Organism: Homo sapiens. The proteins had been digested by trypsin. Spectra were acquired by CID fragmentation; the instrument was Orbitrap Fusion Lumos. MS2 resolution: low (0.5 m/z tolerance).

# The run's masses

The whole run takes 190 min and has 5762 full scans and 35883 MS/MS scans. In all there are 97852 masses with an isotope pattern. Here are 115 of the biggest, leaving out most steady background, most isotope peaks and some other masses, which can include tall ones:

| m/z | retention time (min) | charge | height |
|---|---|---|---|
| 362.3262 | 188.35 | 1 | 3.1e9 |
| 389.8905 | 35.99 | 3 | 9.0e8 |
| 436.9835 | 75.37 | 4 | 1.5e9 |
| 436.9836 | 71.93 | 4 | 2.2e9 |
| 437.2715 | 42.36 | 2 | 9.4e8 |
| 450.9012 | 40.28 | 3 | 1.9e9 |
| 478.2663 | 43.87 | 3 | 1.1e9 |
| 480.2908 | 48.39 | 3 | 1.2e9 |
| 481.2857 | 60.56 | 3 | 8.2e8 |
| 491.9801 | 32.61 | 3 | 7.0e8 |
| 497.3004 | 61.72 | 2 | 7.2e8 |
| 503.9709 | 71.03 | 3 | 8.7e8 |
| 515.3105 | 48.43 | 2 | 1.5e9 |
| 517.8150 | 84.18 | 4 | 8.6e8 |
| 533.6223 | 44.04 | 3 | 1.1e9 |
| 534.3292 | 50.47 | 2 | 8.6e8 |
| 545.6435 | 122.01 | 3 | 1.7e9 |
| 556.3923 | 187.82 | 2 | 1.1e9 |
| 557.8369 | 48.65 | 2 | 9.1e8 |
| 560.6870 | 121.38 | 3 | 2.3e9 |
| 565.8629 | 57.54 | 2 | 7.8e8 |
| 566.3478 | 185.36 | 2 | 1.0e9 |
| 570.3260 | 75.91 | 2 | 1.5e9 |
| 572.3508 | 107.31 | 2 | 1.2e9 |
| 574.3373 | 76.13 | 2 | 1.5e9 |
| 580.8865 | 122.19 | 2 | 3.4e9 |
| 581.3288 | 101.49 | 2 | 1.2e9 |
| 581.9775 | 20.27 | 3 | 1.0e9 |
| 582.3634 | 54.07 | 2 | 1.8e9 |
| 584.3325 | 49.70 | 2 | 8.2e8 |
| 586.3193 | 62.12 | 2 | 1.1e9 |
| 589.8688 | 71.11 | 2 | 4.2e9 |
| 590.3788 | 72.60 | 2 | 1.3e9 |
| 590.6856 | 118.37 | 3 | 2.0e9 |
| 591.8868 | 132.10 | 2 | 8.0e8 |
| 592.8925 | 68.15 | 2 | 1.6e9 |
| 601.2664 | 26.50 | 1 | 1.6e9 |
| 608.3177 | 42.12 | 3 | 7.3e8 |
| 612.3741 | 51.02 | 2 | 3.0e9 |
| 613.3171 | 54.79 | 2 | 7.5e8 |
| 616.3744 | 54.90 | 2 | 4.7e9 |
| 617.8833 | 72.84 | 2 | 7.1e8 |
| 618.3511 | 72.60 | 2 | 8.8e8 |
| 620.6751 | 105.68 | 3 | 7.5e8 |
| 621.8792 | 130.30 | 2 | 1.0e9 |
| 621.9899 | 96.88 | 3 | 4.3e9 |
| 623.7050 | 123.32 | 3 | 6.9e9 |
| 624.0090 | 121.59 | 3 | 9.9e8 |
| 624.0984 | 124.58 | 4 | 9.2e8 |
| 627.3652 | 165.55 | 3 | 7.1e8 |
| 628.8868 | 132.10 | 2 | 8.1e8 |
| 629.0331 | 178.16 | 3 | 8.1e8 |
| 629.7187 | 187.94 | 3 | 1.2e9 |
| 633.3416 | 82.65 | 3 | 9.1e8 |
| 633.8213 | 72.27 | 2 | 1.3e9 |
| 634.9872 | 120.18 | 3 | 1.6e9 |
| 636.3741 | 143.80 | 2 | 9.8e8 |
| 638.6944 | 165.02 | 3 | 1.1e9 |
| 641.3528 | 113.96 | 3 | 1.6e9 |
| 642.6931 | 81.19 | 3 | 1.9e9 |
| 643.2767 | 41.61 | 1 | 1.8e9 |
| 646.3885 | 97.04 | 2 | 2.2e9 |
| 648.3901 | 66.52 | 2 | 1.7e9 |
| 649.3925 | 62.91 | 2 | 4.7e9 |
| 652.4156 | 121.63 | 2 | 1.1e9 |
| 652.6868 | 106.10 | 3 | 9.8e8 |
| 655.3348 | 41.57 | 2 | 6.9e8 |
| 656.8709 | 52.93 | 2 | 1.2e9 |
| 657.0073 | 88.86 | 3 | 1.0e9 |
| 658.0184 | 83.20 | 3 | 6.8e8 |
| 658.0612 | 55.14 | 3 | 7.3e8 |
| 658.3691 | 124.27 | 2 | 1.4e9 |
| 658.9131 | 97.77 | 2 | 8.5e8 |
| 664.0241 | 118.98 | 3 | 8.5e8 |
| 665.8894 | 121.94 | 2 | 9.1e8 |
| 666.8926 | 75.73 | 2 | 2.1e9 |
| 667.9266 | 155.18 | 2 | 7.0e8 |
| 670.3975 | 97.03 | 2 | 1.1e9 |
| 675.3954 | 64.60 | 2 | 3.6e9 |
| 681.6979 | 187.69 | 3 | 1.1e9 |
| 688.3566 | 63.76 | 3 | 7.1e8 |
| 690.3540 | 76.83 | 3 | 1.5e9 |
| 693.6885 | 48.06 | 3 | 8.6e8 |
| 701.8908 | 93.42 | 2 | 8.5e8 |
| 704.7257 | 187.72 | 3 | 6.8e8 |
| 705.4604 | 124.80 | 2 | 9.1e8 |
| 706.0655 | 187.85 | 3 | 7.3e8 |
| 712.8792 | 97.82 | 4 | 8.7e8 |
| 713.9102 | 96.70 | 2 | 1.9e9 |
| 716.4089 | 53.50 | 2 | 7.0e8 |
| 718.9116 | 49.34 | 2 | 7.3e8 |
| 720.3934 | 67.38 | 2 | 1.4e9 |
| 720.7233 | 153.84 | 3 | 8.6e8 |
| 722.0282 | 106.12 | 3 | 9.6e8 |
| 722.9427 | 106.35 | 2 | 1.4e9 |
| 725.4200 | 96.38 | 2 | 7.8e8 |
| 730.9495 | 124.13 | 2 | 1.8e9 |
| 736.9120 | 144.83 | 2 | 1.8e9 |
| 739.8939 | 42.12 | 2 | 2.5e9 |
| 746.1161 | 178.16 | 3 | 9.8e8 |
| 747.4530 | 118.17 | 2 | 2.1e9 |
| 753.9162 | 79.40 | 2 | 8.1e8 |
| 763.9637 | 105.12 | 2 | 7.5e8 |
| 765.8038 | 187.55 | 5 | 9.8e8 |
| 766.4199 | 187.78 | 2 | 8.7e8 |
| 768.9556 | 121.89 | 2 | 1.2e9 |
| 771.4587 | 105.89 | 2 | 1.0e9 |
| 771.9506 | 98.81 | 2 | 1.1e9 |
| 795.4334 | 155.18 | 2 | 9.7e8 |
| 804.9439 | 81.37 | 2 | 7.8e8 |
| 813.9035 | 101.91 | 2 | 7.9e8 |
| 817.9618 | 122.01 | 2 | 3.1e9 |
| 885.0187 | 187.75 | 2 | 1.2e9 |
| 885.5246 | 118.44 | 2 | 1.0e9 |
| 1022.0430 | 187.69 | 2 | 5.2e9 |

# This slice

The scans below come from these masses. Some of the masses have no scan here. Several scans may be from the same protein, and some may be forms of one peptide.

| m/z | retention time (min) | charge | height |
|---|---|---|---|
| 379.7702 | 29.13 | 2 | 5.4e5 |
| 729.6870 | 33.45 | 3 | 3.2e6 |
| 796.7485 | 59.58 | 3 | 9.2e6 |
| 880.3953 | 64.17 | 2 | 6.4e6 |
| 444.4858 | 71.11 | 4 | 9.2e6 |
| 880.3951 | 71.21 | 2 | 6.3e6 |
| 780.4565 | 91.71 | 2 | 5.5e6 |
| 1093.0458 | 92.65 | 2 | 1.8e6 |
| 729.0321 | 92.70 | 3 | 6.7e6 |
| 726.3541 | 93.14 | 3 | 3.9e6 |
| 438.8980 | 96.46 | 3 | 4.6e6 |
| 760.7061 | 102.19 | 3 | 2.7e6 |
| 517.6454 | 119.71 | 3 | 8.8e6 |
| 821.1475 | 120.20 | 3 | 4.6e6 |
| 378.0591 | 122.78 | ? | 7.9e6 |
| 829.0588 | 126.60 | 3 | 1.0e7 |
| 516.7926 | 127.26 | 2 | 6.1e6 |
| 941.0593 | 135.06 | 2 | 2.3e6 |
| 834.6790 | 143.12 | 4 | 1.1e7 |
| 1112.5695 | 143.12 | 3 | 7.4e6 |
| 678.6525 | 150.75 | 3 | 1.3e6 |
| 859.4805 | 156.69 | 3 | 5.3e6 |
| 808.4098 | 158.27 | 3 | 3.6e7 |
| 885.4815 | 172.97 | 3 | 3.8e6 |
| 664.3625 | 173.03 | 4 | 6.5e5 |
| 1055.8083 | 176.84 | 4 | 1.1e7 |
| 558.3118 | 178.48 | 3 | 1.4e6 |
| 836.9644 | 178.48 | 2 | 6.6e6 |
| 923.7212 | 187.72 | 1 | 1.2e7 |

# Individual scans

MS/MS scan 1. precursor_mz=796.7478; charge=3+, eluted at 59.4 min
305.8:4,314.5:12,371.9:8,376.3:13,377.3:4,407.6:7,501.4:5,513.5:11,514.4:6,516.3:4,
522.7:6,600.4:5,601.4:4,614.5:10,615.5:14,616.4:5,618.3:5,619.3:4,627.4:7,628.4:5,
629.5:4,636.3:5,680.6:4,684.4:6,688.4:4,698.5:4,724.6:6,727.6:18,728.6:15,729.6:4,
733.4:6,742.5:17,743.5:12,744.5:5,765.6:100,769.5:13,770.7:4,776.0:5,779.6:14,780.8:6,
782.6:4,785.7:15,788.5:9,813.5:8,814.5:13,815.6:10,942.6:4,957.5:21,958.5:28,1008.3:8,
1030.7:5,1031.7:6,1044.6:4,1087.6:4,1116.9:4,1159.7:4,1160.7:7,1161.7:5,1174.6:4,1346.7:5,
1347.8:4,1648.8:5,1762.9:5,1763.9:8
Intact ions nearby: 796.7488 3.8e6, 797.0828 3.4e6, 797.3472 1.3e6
Match: [TMT6plex]-GTILISSEEGETEAN[Deamidated]NHK[TMT6plex]
Probability: 50%
Competing matches: [TMT6plex]-GTILISSEEGETEANN[Deamidated]HK[TMT6plex], 45%
Same sequence; the site is what is uncertain.
Source protein: SUMO-activating enzyme subunit 2 (UBA2, Q9UBT2)
Fragment ions, assuming the first:
mz,ion
314.5,y3++
371.9,y4++
376.3,y1+
377.3,y1+ isotope
501.4,b3+
513.5,y2+
614.5,b4+
615.5,y9++
627.4,y3+
727.6,b5+
742.5,y4+
779.6,b13-H2O++ or y12-NH3++
813.5,y5+
814.5,b6+
942.6,y6+
1030.7,b8+
1159.7,b9+

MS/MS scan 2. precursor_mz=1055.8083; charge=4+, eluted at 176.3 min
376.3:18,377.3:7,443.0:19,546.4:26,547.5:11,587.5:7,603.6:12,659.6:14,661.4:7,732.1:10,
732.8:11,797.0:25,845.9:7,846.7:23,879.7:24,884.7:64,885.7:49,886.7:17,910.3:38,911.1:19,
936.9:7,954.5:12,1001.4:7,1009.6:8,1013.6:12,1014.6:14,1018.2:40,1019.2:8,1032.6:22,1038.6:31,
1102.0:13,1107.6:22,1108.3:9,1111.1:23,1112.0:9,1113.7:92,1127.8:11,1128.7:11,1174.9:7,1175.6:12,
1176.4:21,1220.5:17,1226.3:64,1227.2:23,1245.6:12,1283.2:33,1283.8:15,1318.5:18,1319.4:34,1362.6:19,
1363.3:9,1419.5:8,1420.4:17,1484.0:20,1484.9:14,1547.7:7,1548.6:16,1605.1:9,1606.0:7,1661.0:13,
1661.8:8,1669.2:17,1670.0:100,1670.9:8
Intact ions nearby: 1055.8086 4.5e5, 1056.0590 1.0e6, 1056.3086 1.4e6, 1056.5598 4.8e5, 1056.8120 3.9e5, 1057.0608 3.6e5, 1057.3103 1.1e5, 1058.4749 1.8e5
Match: [TMT6plex]-K[TMT6plex]PPVPLDWAEVQSQGEETNASDQQNEPQLGLK[TMT6plex]
Probability: 99%
Competing matches: none close
Source protein: SUMO-activating enzyme subunit 2 (UBA2, Q9UBT2)
Fragment ions:
mz,ion
376.3,y1+
443.0,y6++
546.4,y3+
547.5,y3+ isotope
587.5,b1+
603.6,b7++
659.6,y4+
732.1,b9++
797.0,b10++
845.9,b11++
884.7,y6+
910.3,b12++
936.9,y15++
1001.4,y16++
1013.6,y7+
1111.1,b16++
1127.8,y8+
1175.6,b17++
1318.5,b20++
1419.5,b22++
1547.7,b24++
1669.2,b26++

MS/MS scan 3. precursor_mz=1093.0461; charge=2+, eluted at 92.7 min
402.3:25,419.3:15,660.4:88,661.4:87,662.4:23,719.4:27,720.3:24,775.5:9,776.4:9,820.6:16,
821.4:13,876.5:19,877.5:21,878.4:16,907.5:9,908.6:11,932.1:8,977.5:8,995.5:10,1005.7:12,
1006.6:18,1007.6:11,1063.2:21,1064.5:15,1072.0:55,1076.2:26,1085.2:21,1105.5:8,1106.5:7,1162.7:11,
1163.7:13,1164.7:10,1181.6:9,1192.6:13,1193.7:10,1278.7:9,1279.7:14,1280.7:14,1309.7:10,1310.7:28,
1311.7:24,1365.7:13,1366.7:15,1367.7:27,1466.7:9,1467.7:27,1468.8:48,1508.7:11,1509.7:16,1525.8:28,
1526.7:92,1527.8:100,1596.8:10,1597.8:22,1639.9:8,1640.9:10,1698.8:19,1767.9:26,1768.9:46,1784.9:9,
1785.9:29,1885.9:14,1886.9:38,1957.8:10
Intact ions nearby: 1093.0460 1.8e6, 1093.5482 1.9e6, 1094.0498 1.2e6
Match: [TMT6plex]-ATSTETSSSVETDLQPFR
Probability: 99%
Competing matches: none close
Source protein: HUWE1-associated protein modifying stress responses 1 (HAPSTR1, Q14CZ0)
Fragment ions:
mz,ion
402.3,b2+
419.3,y3+
660.4,y5+
719.4,b5+
775.5,y6+
820.6,b6+
876.5,y7+
907.5,b7+
977.5,b8-NH3+
1005.7,y8+
1162.7,b10-H2O+
1278.7,y11+
1309.7,b11+
1365.7,y12+
1466.7,y13+
1525.8,b13+

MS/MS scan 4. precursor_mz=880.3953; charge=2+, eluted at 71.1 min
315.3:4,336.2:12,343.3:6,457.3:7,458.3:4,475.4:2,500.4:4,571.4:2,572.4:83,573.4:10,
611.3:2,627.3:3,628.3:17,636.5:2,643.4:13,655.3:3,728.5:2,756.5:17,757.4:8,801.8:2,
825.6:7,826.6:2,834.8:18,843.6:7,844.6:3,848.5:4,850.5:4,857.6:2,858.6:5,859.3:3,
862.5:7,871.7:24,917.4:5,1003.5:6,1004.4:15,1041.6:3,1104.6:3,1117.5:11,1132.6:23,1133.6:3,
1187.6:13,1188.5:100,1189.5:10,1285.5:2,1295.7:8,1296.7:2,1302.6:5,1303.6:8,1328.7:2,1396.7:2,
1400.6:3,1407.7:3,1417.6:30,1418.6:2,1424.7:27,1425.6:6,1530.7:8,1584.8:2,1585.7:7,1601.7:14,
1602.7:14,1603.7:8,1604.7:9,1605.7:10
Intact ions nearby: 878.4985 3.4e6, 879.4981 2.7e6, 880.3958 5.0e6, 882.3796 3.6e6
Match: no reliable match

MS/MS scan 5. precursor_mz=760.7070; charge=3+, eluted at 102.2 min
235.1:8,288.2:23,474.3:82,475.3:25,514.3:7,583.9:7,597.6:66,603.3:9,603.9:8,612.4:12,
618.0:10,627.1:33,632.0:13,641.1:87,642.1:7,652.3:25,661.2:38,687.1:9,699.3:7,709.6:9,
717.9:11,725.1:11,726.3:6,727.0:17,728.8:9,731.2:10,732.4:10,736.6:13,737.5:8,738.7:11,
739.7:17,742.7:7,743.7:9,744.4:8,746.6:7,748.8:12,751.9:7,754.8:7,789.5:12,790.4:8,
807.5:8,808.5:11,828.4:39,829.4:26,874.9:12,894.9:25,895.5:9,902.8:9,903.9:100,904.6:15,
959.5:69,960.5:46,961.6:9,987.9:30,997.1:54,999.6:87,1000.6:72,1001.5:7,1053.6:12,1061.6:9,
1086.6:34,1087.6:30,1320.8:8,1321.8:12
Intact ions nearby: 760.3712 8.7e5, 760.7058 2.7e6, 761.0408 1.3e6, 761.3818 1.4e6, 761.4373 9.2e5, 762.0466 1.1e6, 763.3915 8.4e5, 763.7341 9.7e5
Match: [TMT6plex]-EDPQEMPHSPLGSMPEIR selected as M+1
Probability: 98%
Competing matches: none close
Source protein: Sp110 nuclear body protein (SP110, Q9HB58)
Fragment ions:
mz,ion
288.2,y2+
474.3,b2+
475.3,b2+ isotope
514.3,y4+
597.6,b8++
612.4,y11++
632.0,b9-H2O++
641.1,b9++ or y17+++
661.2,y12++
699.3,b4+
732.4,y6+
789.5,y7+
790.4,y7+ isotope
828.4,b5+
829.4,b5+ isotope
894.9,y16-NH3++ or y16-H2O++
903.9,y16++
959.5,b6+
960.5,b6+ isotope
999.6,y9+
1086.6,y10+
1320.8,y12+

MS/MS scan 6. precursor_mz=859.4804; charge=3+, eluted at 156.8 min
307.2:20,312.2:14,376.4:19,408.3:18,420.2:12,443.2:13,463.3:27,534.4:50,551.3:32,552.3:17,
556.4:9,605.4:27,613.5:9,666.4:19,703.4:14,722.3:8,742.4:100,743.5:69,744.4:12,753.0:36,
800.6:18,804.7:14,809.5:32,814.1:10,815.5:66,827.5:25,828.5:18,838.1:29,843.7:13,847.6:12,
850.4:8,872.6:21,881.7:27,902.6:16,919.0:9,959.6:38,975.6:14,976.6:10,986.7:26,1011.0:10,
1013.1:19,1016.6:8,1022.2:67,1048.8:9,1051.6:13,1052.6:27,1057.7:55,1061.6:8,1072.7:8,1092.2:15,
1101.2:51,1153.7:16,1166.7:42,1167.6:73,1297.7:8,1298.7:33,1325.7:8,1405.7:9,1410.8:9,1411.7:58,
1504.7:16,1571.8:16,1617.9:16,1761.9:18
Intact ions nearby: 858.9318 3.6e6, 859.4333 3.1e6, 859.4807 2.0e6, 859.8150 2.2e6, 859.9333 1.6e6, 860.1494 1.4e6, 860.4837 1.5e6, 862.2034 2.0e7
Match: NGVALTALDQDHVAVLGSPLAASK[TMT6plex]
Probability: 99%
Competing matches: none close
Source protein: Nucleolar protein 11 (NOL11, Q9H8H0)
Fragment ions:
mz,ion
376.4,y1+
408.3,y6++
463.3,y2+
534.4,y3+
556.4,b6+
605.4,y4+
703.4,b14++
722.3,b8-H2O+
753.0,b15++
800.6,b16-H2O++
809.5,b16++
815.5,y6+
827.5,a9+
838.1,b17++
872.6,b18-H2O++
881.7,b18++
902.6,y7+
919.0,y16++
959.6,y8+
975.6,y17++
986.7,b20++
1011.0,y18++
1013.1,b21-H2O++
1022.2,b21++
1048.8,b22-H2O++
1052.6,y19-H2O++
1057.7,b22++
1061.6,y19++
1072.7,y9+
1092.2,b23-H2O++
1101.2,b23++
1153.7,y21++ or y10-H2O+
1405.7,b14+
1504.7,b15+
1617.9,b16+
1761.9,b18+

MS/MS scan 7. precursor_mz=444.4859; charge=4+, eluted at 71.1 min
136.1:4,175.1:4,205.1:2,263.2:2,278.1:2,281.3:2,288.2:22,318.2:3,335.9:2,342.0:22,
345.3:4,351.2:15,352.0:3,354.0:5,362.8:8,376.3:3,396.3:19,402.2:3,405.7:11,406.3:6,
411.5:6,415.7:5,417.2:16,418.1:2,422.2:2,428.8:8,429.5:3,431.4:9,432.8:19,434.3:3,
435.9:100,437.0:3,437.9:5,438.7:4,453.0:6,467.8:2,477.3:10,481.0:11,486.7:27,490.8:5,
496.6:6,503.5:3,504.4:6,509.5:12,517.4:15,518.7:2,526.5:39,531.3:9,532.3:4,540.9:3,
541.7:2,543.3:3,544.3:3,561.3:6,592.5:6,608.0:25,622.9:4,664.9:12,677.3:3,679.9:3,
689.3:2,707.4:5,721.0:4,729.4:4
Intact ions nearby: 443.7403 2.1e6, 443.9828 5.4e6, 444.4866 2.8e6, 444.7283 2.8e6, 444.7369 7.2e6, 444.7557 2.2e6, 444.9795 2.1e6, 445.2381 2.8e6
Match: unidentified

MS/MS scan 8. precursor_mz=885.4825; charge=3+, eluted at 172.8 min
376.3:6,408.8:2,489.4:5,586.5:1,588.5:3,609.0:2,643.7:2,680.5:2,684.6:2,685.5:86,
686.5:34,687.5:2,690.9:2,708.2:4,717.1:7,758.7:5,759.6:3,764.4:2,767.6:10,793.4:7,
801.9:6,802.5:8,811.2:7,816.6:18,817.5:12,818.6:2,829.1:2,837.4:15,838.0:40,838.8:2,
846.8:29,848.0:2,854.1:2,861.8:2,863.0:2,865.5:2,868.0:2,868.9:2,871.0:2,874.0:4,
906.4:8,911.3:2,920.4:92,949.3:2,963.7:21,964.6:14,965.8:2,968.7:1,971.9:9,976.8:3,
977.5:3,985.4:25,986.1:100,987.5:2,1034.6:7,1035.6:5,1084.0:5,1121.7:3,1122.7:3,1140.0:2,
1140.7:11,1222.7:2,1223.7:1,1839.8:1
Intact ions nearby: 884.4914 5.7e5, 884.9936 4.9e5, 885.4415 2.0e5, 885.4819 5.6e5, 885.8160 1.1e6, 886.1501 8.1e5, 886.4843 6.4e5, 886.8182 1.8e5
Match: [TMT6plex]-THIVSTSNFSETSAFMPVLK[TMT6plex]
Probability: 99%
Competing matches: none close
Source protein: Protein transport protein Sec31A (SEC31A, O94979)
Fragment ions:
mz,ion
376.3,y1+
489.4,y2+
588.5,y3+
680.5,b4+
685.5,y4+
686.5,y4+ isotope
717.1,b11++
767.6,b12++ or b5+
793.4,y12++
801.9,b13-H2O++
811.2,b13++
816.6,y5+
817.5,y5+ isotope
837.4,b14-H2O++
846.8,b14++
920.4,b15++
963.7,y6+
964.6,y6+ isotope
985.4,b16++
1121.7,y8+
1122.7,y8+ isotope
1222.7,y9+
1223.7,y9+ isotope

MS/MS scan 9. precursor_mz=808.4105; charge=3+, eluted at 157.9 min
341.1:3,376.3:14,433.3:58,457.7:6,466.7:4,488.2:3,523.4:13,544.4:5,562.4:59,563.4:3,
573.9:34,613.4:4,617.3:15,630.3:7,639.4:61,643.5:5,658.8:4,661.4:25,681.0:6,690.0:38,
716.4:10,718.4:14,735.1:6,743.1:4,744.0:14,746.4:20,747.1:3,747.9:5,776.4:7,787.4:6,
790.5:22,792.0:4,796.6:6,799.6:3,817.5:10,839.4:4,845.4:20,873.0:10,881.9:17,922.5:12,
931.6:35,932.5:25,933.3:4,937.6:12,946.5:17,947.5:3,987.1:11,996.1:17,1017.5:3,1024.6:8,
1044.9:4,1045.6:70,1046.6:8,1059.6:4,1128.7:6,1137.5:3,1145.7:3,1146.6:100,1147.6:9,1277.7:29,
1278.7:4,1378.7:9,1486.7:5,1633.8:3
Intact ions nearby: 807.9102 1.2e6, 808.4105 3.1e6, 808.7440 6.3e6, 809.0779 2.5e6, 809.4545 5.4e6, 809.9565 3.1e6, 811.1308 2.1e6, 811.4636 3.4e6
Match: [TMT6plex]-NEDGTWLTPNEFEVEGK[TMT6plex]
Probability: 99%
Competing matches: none close
Source protein: Sp110 nuclear body protein (SP110, Q9HB58)
Fragment ions:
mz,ion
376.3,y1+
433.3,y2+
523.4,b7++
544.4,y3-H2O+
562.4,y3+
563.4,y3+ isotope
573.9,b8++
613.4,b9-H2O++
617.3,a4+
630.3,y9-H2O++
639.4,y9++
643.5,y4-H2O+
661.4,y4+
681.0,y10-H2O++
690.0,y10++
718.4,a5+
735.1,b11-H2O++
744.0,b11++
746.4,b5+ or y11++
790.5,y5+
817.5,b12++
839.4,y12++
873.0,b13-H2O++
881.9,b13++
922.5,b14-H2O++
931.6,b14++
937.6,y6+
987.1,b15-H2O++
996.1,b15++
1017.5,a7+
1024.6,b16++
1045.6,b7+
1046.6,b7+ isotope
1128.7,b8-H2O+
1146.6,b8+
1147.6,b8+ isotope
1277.7,y9+
1278.7,y9+ isotope
1378.7,y10+
1486.7,b11+
1633.8,b12+

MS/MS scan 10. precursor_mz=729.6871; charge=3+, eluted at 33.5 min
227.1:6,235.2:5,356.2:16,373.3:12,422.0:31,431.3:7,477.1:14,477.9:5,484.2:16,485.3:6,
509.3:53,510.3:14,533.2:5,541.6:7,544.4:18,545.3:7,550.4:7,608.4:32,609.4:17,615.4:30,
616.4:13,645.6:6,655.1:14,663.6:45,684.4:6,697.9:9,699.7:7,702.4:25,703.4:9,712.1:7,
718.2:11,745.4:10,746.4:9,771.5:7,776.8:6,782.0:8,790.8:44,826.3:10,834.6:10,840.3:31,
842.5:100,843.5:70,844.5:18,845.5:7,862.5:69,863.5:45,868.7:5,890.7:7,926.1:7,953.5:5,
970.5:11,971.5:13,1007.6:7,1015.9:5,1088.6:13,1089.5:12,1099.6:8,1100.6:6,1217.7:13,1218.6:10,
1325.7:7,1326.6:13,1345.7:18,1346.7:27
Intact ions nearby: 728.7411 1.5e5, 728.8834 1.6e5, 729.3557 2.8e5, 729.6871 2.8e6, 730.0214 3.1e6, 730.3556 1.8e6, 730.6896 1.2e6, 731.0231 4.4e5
Match: [TMT6plex]-NSIASC[Carbamidomethyl]PEEQPHVGNYR
Probability: 99%
Competing matches: none close
Source protein: MAP/microtubule affinity-regulating kinase 4 (MARK4, Q96L34)
Fragment ions:
mz,ion
373.3,y6++
422.0,y7++
431.3,b2+
509.3,y4+
510.3,y4+ isotope
544.4,b3+
545.3,b3+ isotope
550.4,y9++
608.4,y5+
615.4,b4+
616.4,b4+ isotope
663.6,y11++
684.4,b5-H2O+
702.4,b5+
703.4,b5+ isotope
745.4,y6+
790.8,b12++
840.3,b13++
842.5,y7+
862.5,b6+
863.5,b6+ isotope
868.7,b14++
953.5,y8-NH3+
970.5,y8+
1088.6,b8+
1099.6,y9+
1100.6,y9+ isotope
1217.7,b9+
1218.6,b9+ isotope
1325.7,y11+
1345.7,b10+

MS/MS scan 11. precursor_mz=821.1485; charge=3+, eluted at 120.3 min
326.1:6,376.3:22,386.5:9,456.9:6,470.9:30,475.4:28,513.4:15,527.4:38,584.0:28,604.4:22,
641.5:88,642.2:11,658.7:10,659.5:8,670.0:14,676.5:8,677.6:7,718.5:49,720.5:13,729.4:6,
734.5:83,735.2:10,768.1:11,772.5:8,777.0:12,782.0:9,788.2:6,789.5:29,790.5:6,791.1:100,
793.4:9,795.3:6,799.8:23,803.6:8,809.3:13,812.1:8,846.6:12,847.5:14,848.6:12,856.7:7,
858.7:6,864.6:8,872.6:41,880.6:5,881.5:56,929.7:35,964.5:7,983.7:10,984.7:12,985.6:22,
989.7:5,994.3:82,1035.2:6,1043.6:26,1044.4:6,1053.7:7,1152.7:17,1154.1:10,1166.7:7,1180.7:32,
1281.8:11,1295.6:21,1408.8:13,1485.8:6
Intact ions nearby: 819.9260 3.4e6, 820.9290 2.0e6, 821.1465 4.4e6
Match: [TMT6plex]-K[TMT6plex]GQPAIIDGELYNEVK[TMT6plex]
Probability: 99%
Competing matches: none close
Source protein: Nuclear migration protein nudC (NUDC, Q9Y266)
Fragment ions:
mz,ion
376.3,y1+
470.9,b5++
475.4,y2+
527.4,b6++
584.0,b7++
604.4,y3+
641.5,b8++
670.0,b9++
718.5,y4+
734.5,b10++
772.5,b3+
782.0,b11-H2O++
788.2,y12-H2O++
791.1,b11++
872.6,b12++
881.5,y5+
929.7,b13++
994.3,b14++
1043.6,b15++
1053.7,b6+
1166.7,b7+
1180.7,y8+
1281.8,b8+
1295.6,y9+
1408.8,y10+

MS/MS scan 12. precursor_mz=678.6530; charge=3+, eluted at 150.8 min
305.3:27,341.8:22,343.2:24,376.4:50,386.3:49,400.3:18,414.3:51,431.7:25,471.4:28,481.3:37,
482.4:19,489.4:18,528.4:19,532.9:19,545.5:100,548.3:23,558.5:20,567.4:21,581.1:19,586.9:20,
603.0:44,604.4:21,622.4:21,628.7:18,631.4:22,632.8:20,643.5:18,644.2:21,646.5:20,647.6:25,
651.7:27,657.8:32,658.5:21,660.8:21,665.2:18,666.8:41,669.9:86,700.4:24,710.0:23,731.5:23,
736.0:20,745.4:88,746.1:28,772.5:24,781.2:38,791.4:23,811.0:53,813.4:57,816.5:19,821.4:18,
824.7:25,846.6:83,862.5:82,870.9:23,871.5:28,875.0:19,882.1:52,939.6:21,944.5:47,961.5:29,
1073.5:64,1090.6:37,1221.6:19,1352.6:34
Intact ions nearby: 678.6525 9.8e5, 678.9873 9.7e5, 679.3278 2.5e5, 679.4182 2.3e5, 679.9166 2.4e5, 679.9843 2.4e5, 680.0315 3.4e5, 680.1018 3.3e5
Match: [TMT6plex]-GLAC[Carbamidomethyl]C[Carbamidomethyl]AVEMMHMAAPR
Probability: 99%
Competing matches: none close
Source protein: NADH dehydrogenase [ubiquinone] iron-sulfur protein 7, mitochondrial (NDUFS7, O75251)
Fragment ions:
mz,ion
341.8,y6++
343.2,y3+
400.3,b2+
414.3,y4+
471.4,b3+
545.5,y5+
586.9,y10++
622.4,y11++
631.4,b4+
745.4,b11++
791.4,b5+
811.0,b12++
813.4,y7+
846.6,b13++
862.5,b6+
882.1,b14++
944.5,y8+
961.5,b7+
1073.5,y9+
1090.6,b8+
1221.6,b9+
1352.6,b10+

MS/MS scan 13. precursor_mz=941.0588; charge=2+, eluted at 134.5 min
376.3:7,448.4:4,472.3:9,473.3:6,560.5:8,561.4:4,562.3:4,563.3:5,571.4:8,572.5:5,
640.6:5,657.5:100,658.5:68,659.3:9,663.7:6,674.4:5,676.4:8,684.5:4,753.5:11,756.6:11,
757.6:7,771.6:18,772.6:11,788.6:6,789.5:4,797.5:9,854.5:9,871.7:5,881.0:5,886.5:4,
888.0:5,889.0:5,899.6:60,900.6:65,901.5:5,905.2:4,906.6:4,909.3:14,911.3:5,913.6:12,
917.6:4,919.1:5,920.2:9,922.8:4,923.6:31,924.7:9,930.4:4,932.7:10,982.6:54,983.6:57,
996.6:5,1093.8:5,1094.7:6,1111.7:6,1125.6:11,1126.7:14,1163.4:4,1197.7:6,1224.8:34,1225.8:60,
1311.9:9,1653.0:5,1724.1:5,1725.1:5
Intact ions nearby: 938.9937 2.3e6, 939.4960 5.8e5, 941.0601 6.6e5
Match: [TMT6plex]-IEVSLQPEVPPSK[TMT6plex]
Probability: 99%
Competing matches: none close
Source protein: Nucleolar protein 11 (NOL11, Q9H8H0)
Fragment ions:
mz,ion
376.3,y1+
472.3,b2+
560.5,y3+
571.4,b3+
657.5,y4+
753.5,b5-H2O+
756.6,y5+
771.6,b5+
772.6,b5+ isotope
899.6,b6+
982.6,y7+
996.6,b7+
1093.8,y8-NH3+
1125.6,b8+
1224.8,b9+

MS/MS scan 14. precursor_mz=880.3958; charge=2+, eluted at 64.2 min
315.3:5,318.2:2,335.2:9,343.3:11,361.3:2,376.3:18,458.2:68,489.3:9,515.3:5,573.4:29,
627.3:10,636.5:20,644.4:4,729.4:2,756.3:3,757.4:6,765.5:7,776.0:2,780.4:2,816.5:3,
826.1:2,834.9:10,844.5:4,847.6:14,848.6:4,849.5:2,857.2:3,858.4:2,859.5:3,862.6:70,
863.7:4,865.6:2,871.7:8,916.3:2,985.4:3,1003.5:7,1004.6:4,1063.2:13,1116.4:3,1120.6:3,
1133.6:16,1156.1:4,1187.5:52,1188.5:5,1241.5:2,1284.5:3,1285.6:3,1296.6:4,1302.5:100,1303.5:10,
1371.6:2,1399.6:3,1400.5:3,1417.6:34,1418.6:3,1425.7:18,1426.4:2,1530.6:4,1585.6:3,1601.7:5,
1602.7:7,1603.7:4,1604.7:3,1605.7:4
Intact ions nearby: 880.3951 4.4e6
Match: [TMT6plex]-IN[Deamidated]DALSC[Carbamidomethyl]EYEC[Carbamidomethyl]R
Probability: 99%
Competing matches: none close
Source protein: Protein FAM98B (FAM98B, Q52LJ0)
Fragment ions:
mz,ion
315.3,a1+
318.2,y2-NH3+
335.2,y2+
343.3,b1+
458.2,b2+
573.4,b3+
627.3,y4+
644.4,b4+
756.3,y5+
757.4,b5+
816.5,a6+
844.5,b6+
916.3,y6+
985.4,y7-H2O+
1003.5,y7+
1004.6,b7+
1133.6,b8+
1187.5,y9+
1188.5,y9+ isotope
1284.5,y10-H2O+
1296.6,b9+
1302.5,y10+
1303.5,y10+ isotope
1399.6,y11-H2O+
1400.5,y11-NH3+
1417.6,y11+
1418.6,y11+ isotope
1425.7,b10+
1585.6,b11+

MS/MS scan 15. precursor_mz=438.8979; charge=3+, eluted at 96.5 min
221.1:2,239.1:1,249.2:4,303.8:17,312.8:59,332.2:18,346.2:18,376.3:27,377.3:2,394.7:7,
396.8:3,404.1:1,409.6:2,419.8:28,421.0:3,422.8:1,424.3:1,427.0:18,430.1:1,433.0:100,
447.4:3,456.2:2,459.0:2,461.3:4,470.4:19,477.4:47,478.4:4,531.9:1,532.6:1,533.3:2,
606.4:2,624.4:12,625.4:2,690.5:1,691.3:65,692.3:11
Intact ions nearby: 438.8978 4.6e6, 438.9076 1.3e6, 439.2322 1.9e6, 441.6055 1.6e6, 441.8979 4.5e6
Match: [TMT6plex]-MDSQM[Oxidation]TK[TMT6plex]
Probability: 95%
Competing matches: none close
Source protein: Syntaxin-1B (STX1B, P61266)
Fragment ions:
mz,ion
312.8,y3++
346.2,b4++
376.3,y1+
377.3,y1+ isotope
419.8,b5++
433.0,precursor-H2O+++
461.3,b6-H2O++
470.4,b6++
477.4,y2+
478.4,y2+ isotope
624.4,y3+
625.4,y3+ isotope
691.3,b4+
692.3,b4+ isotope

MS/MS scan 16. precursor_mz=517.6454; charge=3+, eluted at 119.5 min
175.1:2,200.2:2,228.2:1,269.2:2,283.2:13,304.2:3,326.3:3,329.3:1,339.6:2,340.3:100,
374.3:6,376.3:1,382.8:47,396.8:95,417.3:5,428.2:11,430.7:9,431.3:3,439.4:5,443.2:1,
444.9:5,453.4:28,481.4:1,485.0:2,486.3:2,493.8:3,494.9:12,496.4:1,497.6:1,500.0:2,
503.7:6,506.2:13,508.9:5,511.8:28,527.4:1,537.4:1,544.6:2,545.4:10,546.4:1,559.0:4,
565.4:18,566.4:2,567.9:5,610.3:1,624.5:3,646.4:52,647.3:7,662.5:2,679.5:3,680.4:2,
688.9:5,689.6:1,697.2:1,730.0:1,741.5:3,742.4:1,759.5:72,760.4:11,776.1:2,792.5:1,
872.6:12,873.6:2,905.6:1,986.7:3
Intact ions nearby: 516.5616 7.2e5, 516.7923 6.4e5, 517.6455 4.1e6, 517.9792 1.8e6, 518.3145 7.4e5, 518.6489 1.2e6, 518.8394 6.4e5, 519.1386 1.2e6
Match: [TMT6plex]-VVHNILTQLER
Probability: 99%
Competing matches: none close
Source protein: Sp110 nuclear body protein (SP110, Q9HB58)
Fragment ions:
mz,ion
283.2,b3++
304.2,y2+
340.3,b4++
396.8,b5++
417.3,y3+
453.4,b6++
493.8,y8++
494.9,b7-H2O++
511.8,precursor-H2O+++
545.4,y4+
546.4,y4+ isotope
559.0,b8-H2O++
565.4,b3+
566.4,b3+ isotope
567.9,b8++
624.5,b9++
646.4,y5+
647.3,y5+ isotope
679.5,b4+
688.9,b10++
741.5,y6-H2O+
742.4,y6-H2O+ isotope
759.5,y6+
760.4,y6+ isotope
792.5,b5+
872.6,y7+
873.6,y7+ isotope
905.6,b6+
986.7,y8+

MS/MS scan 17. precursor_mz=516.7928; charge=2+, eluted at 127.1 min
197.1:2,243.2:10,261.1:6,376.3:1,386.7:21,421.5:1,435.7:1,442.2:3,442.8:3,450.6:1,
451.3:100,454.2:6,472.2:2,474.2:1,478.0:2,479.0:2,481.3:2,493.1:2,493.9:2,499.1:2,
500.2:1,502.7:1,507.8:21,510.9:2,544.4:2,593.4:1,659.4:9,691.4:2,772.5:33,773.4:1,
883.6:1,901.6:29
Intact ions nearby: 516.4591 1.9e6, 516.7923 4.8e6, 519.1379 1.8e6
Match: [TMT6plex]-ISNDLEL
Probability: 98%
Competing matches: none close
Source protein: MAP/microtubule affinity-regulating kinase 4 (MARK4, Q96L34)
Fragment ions:
mz,ion
243.2,y2-H2O+
261.1,y2+
507.8,precursor-H2O++
659.4,b4+
772.5,b5+
773.4,b5+ isotope
901.6,b6+

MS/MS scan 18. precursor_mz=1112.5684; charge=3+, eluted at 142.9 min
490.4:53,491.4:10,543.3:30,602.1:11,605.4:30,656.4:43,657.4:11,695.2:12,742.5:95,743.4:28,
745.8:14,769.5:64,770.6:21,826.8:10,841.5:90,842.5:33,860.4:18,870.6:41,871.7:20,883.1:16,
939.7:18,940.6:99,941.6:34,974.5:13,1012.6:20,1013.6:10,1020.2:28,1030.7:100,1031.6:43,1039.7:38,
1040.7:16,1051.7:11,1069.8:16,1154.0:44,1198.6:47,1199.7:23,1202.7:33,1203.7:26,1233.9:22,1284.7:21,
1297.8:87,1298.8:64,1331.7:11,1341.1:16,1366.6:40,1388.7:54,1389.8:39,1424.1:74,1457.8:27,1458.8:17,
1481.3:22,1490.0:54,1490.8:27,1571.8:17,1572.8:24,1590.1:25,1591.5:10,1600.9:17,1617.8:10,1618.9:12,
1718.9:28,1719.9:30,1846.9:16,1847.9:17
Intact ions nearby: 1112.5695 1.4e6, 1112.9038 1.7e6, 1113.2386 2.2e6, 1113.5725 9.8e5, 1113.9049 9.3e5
Match: [TMT6plex]-QGQIITC[Carbamidomethyl]PAVC[Carbamidomethyl]NFQTGEYVVVHDNK[TMT6plex]
Probability: 99%
Competing matches: none close
Source protein: Nucleolar protein 11 (NOL11, Q9H8H0)
Fragment ions:
mz,ion
490.4,y2+
491.4,y2+ isotope
543.3,b3+
602.1,y8++
605.4,y3+
656.4,b4+
657.4,b4+ isotope
695.2,y10++
742.5,y4+
743.4,y4+ isotope
769.5,b5+
770.6,b5+ isotope
841.5,y5+
842.5,y5+ isotope
860.4,b13++
870.6,b6+
871.7,b6+ isotope
883.1,y13++
940.6,y6+
941.6,y6+ isotope
974.5,b15++ or y23+++
1012.6,b7-H2O+
1020.2,y15++
1030.7,b7+
1031.6,b7+ isotope
1039.7,y7+
1040.7,y7+ isotope
1069.8,y16++
1154.0,y18++
1198.6,b9+ or b19++
1202.7,y8+
1203.7,y8+ isotope
1233.9,y19++
1297.8,b10+ or b21++
1331.7,y9+
1341.1,y21++
1366.6,b22++
1388.7,y10+
1389.8,y10+ isotope
1424.1,b23++
1457.8,b11+
1458.8,b11+ isotope
1490.0,y24++ or y11+
1571.8,b12+
1600.9,y12-NH3+
1617.8,y12+
1618.9,y12+ isotope
1718.9,b13+
1719.9,b13+ isotope
1846.9,b14+
1847.9,b14+ isotope

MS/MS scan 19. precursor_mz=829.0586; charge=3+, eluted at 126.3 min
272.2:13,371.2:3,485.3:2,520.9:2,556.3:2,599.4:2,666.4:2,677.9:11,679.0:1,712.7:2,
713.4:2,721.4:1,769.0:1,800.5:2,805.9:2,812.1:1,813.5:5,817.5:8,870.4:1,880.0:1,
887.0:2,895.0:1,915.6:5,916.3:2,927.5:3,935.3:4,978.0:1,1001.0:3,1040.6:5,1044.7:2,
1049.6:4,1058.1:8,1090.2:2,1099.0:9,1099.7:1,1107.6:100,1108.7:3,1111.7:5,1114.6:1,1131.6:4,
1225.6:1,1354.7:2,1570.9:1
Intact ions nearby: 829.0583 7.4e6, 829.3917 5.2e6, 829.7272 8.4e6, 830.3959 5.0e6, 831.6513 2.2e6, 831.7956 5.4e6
Match: [TMT6plex]-C[Carbamidomethyl]YLFGGLANESEDSNNNVPR
Probability: 99%
Competing matches: none close
Source protein: Host cell factor 2 (HCFC2, Q9Y5Z7)
Fragment ions:
mz,ion
272.2,y2+
371.2,y3+
485.3,y4+
599.4,y5+
666.4,b3+
677.9,b10++
713.4,y6+
800.5,y7+
813.5,b4+
887.0,b14++
915.6,y8+
927.5,b6+
935.3,b15-H2O++
1001.0,b16++
1040.6,b7+
1058.1,b17++
1099.0,b18-H2O++ or b18-NH3++
1107.6,b18++
1111.7,b8+
1131.6,y10+
1225.6,b9+
1354.7,b10+
1570.9,b12+

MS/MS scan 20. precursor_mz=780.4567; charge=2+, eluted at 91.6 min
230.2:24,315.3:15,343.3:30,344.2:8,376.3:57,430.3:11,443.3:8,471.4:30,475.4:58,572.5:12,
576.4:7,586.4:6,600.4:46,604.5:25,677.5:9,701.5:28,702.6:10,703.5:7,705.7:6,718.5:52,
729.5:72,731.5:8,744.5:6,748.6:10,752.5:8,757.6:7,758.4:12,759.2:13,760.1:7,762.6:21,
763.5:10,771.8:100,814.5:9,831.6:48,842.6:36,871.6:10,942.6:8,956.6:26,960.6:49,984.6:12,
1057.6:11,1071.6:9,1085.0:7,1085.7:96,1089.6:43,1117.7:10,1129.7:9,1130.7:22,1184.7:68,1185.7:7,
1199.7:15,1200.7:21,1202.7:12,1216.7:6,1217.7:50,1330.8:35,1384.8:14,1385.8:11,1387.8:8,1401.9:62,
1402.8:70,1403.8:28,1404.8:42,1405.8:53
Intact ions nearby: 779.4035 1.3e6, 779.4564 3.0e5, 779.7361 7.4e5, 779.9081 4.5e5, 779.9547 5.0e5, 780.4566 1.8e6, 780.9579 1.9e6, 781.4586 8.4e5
Match: [TMT6plex]-LQEEINEVK[TMT6plex]
Probability: 99%
Competing matches: none close
Source protein: Inhibitor of nuclear factor kappa-B kinase-interacting protein (IKBIP, Q70UQ0)
Fragment ions:
mz,ion
315.3,a1+
343.3,b1+
376.3,y1+
443.3,a2+
471.4,b2+
475.4,y2+
572.5,a3+
586.4,y3-H2O+
600.4,b3+
604.5,y3+
701.5,y4-NH3+ or a4+
718.5,y4+
729.5,b4+
771.8,precursor-H2O++
814.5,y5-NH3+ or a5+
831.6,y5+
842.6,b5+
942.6,y6-H2O+
956.6,b6+
960.6,y6+
1057.6,a7+
1071.6,y7-H2O+
1085.7,b7+
1089.6,y7+
1184.7,b8+
1185.7,b8+ isotope
1199.7,y8-H2O+
1200.7,y8-NH3+
1217.7,y8+

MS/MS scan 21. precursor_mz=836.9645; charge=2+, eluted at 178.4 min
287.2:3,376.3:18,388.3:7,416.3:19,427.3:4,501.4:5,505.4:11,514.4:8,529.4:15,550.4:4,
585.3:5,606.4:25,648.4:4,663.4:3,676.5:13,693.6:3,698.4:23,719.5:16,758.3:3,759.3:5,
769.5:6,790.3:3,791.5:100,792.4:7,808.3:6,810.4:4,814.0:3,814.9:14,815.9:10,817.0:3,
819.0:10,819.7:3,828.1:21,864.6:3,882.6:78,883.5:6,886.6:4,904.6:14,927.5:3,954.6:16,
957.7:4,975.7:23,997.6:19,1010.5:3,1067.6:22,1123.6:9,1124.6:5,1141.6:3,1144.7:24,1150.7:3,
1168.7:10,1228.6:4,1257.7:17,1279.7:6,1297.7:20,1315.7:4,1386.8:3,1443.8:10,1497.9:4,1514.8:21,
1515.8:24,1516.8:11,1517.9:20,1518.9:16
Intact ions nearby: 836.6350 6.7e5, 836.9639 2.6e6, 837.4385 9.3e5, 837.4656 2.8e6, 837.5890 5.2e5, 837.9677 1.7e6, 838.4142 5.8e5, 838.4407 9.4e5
Match: [TMT6plex]-GELFDYLTEK[TMT6plex]
Probability: 99%
Competing matches: none close
Source protein: Phosphorylase b kinase gamma catalytic chain, liver/testis isoform (PHKG2, P15735) (or a close relative)
Fragment ions:
mz,ion
287.2,b1+
376.3,y1+
388.3,a2+
416.3,b2+
501.4,a3+
505.4,y2+
529.4,b3+
606.4,y3+
648.4,a4+
676.5,b4+
719.5,y4+
791.5,b5+
792.4,b5+ isotope
828.1,precursor-H2O++
864.6,y5-H2O+
882.6,y5+
883.5,y5+ isotope
954.6,b6+
997.6,y6+
1067.6,b7+
1144.7,y7+
1150.7,b8-H2O+
1168.7,b8+
1257.7,y8+
1279.7,b9-H2O+
1297.7,b9+
1386.8,y9+

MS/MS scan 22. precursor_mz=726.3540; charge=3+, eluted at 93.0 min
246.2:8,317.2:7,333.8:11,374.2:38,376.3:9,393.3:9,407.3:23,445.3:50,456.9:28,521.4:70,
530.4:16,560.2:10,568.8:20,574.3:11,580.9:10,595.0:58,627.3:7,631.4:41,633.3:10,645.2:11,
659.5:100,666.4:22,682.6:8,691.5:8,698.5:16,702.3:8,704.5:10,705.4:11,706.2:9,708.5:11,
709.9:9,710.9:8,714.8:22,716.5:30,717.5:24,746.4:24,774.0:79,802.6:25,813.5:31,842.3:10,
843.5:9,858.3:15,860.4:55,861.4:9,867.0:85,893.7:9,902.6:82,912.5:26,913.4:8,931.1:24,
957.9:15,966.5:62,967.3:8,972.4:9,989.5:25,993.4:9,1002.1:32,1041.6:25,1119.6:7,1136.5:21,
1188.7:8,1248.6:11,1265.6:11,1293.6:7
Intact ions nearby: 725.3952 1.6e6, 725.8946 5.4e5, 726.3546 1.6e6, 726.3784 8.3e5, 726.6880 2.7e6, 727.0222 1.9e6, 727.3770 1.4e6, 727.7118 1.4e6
Match: [TMT6plex]-HDIAFVEFENDGQ[Deamidated]AGAAR
Probability: 99%
Competing matches: none close
Source protein: U2 small nuclear ribonucleoprotein B'' (SNRPB2, P08579)
Fragment ions:
mz,ion
246.2,y2+
317.2,y3+
333.8,b4++
374.2,y4+
407.3,b5++
445.3,y5+
456.9,b6++
521.4,b7++
568.8,y11++
574.3,y6+
595.0,b8++
631.4,y7+
633.3,y12++
659.5,b9++
666.4,b4+
682.6,y13++
716.5,b10++
746.4,y8+
774.0,b11++
802.6,b12++
813.5,b5+
860.4,y9+
861.4,y9+ isotope
867.0,b13++
902.6,b14++
912.5,b6+
913.4,b6+ isotope
931.1,b15++
966.5,b16++
989.5,y10+
1002.1,b17++
1041.6,b7+
1119.6,y11-NH3+
1136.5,y11+
1188.7,b8+
1248.6,y12-NH3+
1265.6,y12+

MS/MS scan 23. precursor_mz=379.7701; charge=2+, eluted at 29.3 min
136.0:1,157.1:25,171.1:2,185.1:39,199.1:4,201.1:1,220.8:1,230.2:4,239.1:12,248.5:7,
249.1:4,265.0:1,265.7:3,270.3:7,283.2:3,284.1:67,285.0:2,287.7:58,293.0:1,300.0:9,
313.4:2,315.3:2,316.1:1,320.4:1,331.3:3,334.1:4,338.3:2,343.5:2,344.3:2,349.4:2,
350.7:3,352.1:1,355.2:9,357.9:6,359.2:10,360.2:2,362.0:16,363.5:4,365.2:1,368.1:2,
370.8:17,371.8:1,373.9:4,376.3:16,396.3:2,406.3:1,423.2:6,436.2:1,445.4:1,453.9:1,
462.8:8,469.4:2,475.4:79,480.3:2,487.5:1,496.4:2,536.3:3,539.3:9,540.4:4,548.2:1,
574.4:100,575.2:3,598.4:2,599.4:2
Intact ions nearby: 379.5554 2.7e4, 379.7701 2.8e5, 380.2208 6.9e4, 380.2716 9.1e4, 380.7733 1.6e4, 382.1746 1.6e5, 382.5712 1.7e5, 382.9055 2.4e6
Match: unidentified

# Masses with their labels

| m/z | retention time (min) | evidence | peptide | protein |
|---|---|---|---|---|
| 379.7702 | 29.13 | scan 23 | not assigned | - |
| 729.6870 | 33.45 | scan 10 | [TMT6plex]-NSIASC[Carbamidomethyl]PEEQPHVGNYR | MARK4 |
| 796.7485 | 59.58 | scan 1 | [TMT6plex]-GTILISSEEGETEAN[Deamidated]NHK[TMT6plex] (site uncertain) | UBA2 |
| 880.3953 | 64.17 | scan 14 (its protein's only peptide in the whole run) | [TMT6plex]-IN[Deamidated]DALSC[Carbamidomethyl]EYEC[Carbamidomethyl]R | FAM98B (rests on one peptide) |
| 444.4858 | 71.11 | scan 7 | not assigned | - |
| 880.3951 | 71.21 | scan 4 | not assigned | - |
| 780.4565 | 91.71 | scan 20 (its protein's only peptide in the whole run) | [TMT6plex]-LQEEINEVK[TMT6plex] | IKBIP (rests on one peptide) |
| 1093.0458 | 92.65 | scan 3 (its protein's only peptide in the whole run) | [TMT6plex]-ATSTETSSSVETDLQPFR | HAPSTR1 (rests on one peptide) |
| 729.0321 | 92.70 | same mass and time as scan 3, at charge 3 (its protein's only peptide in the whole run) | [TMT6plex]-ATSTETSSSVETDLQPFR | HAPSTR1 (rests on one peptide) |
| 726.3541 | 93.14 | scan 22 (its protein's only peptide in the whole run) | [TMT6plex]-HDIAFVEFENDGQ[Deamidated]AGAAR | SNRPB2 (rests on one peptide) |
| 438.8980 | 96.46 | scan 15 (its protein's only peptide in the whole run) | [TMT6plex]-MDSQM[Oxidation]TK[TMT6plex] | STX1B (rests on one peptide) |
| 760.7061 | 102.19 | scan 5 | [TMT6plex]-EDPQEMPHSPLGSMPEIR selected as M+1 | SP110 |
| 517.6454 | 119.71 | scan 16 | [TMT6plex]-VVHNILTQLER | SP110 |
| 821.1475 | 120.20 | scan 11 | [TMT6plex]-K[TMT6plex]GQPAIIDGELYNEVK[TMT6plex] | NUDC |
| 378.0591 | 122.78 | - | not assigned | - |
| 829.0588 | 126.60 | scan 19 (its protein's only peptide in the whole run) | [TMT6plex]-C[Carbamidomethyl]YLFGGLANESEDSNNNVPR | HCFC2 (rests on one peptide) |
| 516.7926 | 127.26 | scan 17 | [TMT6plex]-ISNDLEL | MARK4 |
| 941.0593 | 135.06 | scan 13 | [TMT6plex]-IEVSLQPEVPPSK[TMT6plex] | NOL11 |
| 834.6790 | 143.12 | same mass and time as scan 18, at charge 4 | [TMT6plex]-QGQIITC[Carbamidomethyl]PAVC[Carbamidomethyl]NFQTGEYVVVHDNK[TMT6plex] | NOL11 |
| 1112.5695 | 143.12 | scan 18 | [TMT6plex]-QGQIITC[Carbamidomethyl]PAVC[Carbamidomethyl]NFQTGEYVVVHDNK[TMT6plex] | NOL11 |
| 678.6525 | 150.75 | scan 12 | [TMT6plex]-GLAC[Carbamidomethyl]C[Carbamidomethyl]AVEMMHMAAPR | NDUFS7 |
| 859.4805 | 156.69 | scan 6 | NGVALTALDQDHVAVLGSPLAASK[TMT6plex] | NOL11 |
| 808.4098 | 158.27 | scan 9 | [TMT6plex]-NEDGTWLTPNEFEVEGK[TMT6plex] | SP110 |
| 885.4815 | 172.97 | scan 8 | [TMT6plex]-THIVSTSNFSETSAFMPVLK[TMT6plex] | SEC31A |
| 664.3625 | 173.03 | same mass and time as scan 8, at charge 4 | [TMT6plex]-THIVSTSNFSETSAFMPVLK[TMT6plex] | SEC31A |
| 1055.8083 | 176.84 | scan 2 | [TMT6plex]-K[TMT6plex]PPVPLDWAEVQSQGEETNASDQQNEPQLGLK[TMT6plex] | UBA2 |
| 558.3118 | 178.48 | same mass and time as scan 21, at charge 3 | [TMT6plex]-GELFDYLTEK[TMT6plex] | PHKG2 (or a close relative) |
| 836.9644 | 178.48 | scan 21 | [TMT6plex]-GELFDYLTEK[TMT6plex] | PHKG2 (or a close relative) |
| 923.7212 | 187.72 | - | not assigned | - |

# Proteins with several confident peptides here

- Scans 1 and 2: 2 peptides of SUMO-activating enzyme subunit 2 (UBA2, Q9UBT2). These scans cover residues 277-308 and 487-504 of its 640 residues.
- Scans 5, 9 and 16: 3 peptides of Sp110 nuclear body protein (SP110, Q9HB58). These scans cover residues 64-74, 236-253 and 491-507 of its 689 residues.
- Scans 6, 13 and 18: 3 peptides of Nucleolar protein 11 (NOL11, Q9H8H0). These scans cover residues 61-85, 261-284 and 387-399 of its 719 residues.
- Scans 10 and 17: 2 peptides of MAP/microtubule affinity-regulating kinase 4 (MARK4, Q96L34). These scans cover residues 44-60 and 746-752 of its 752 residues.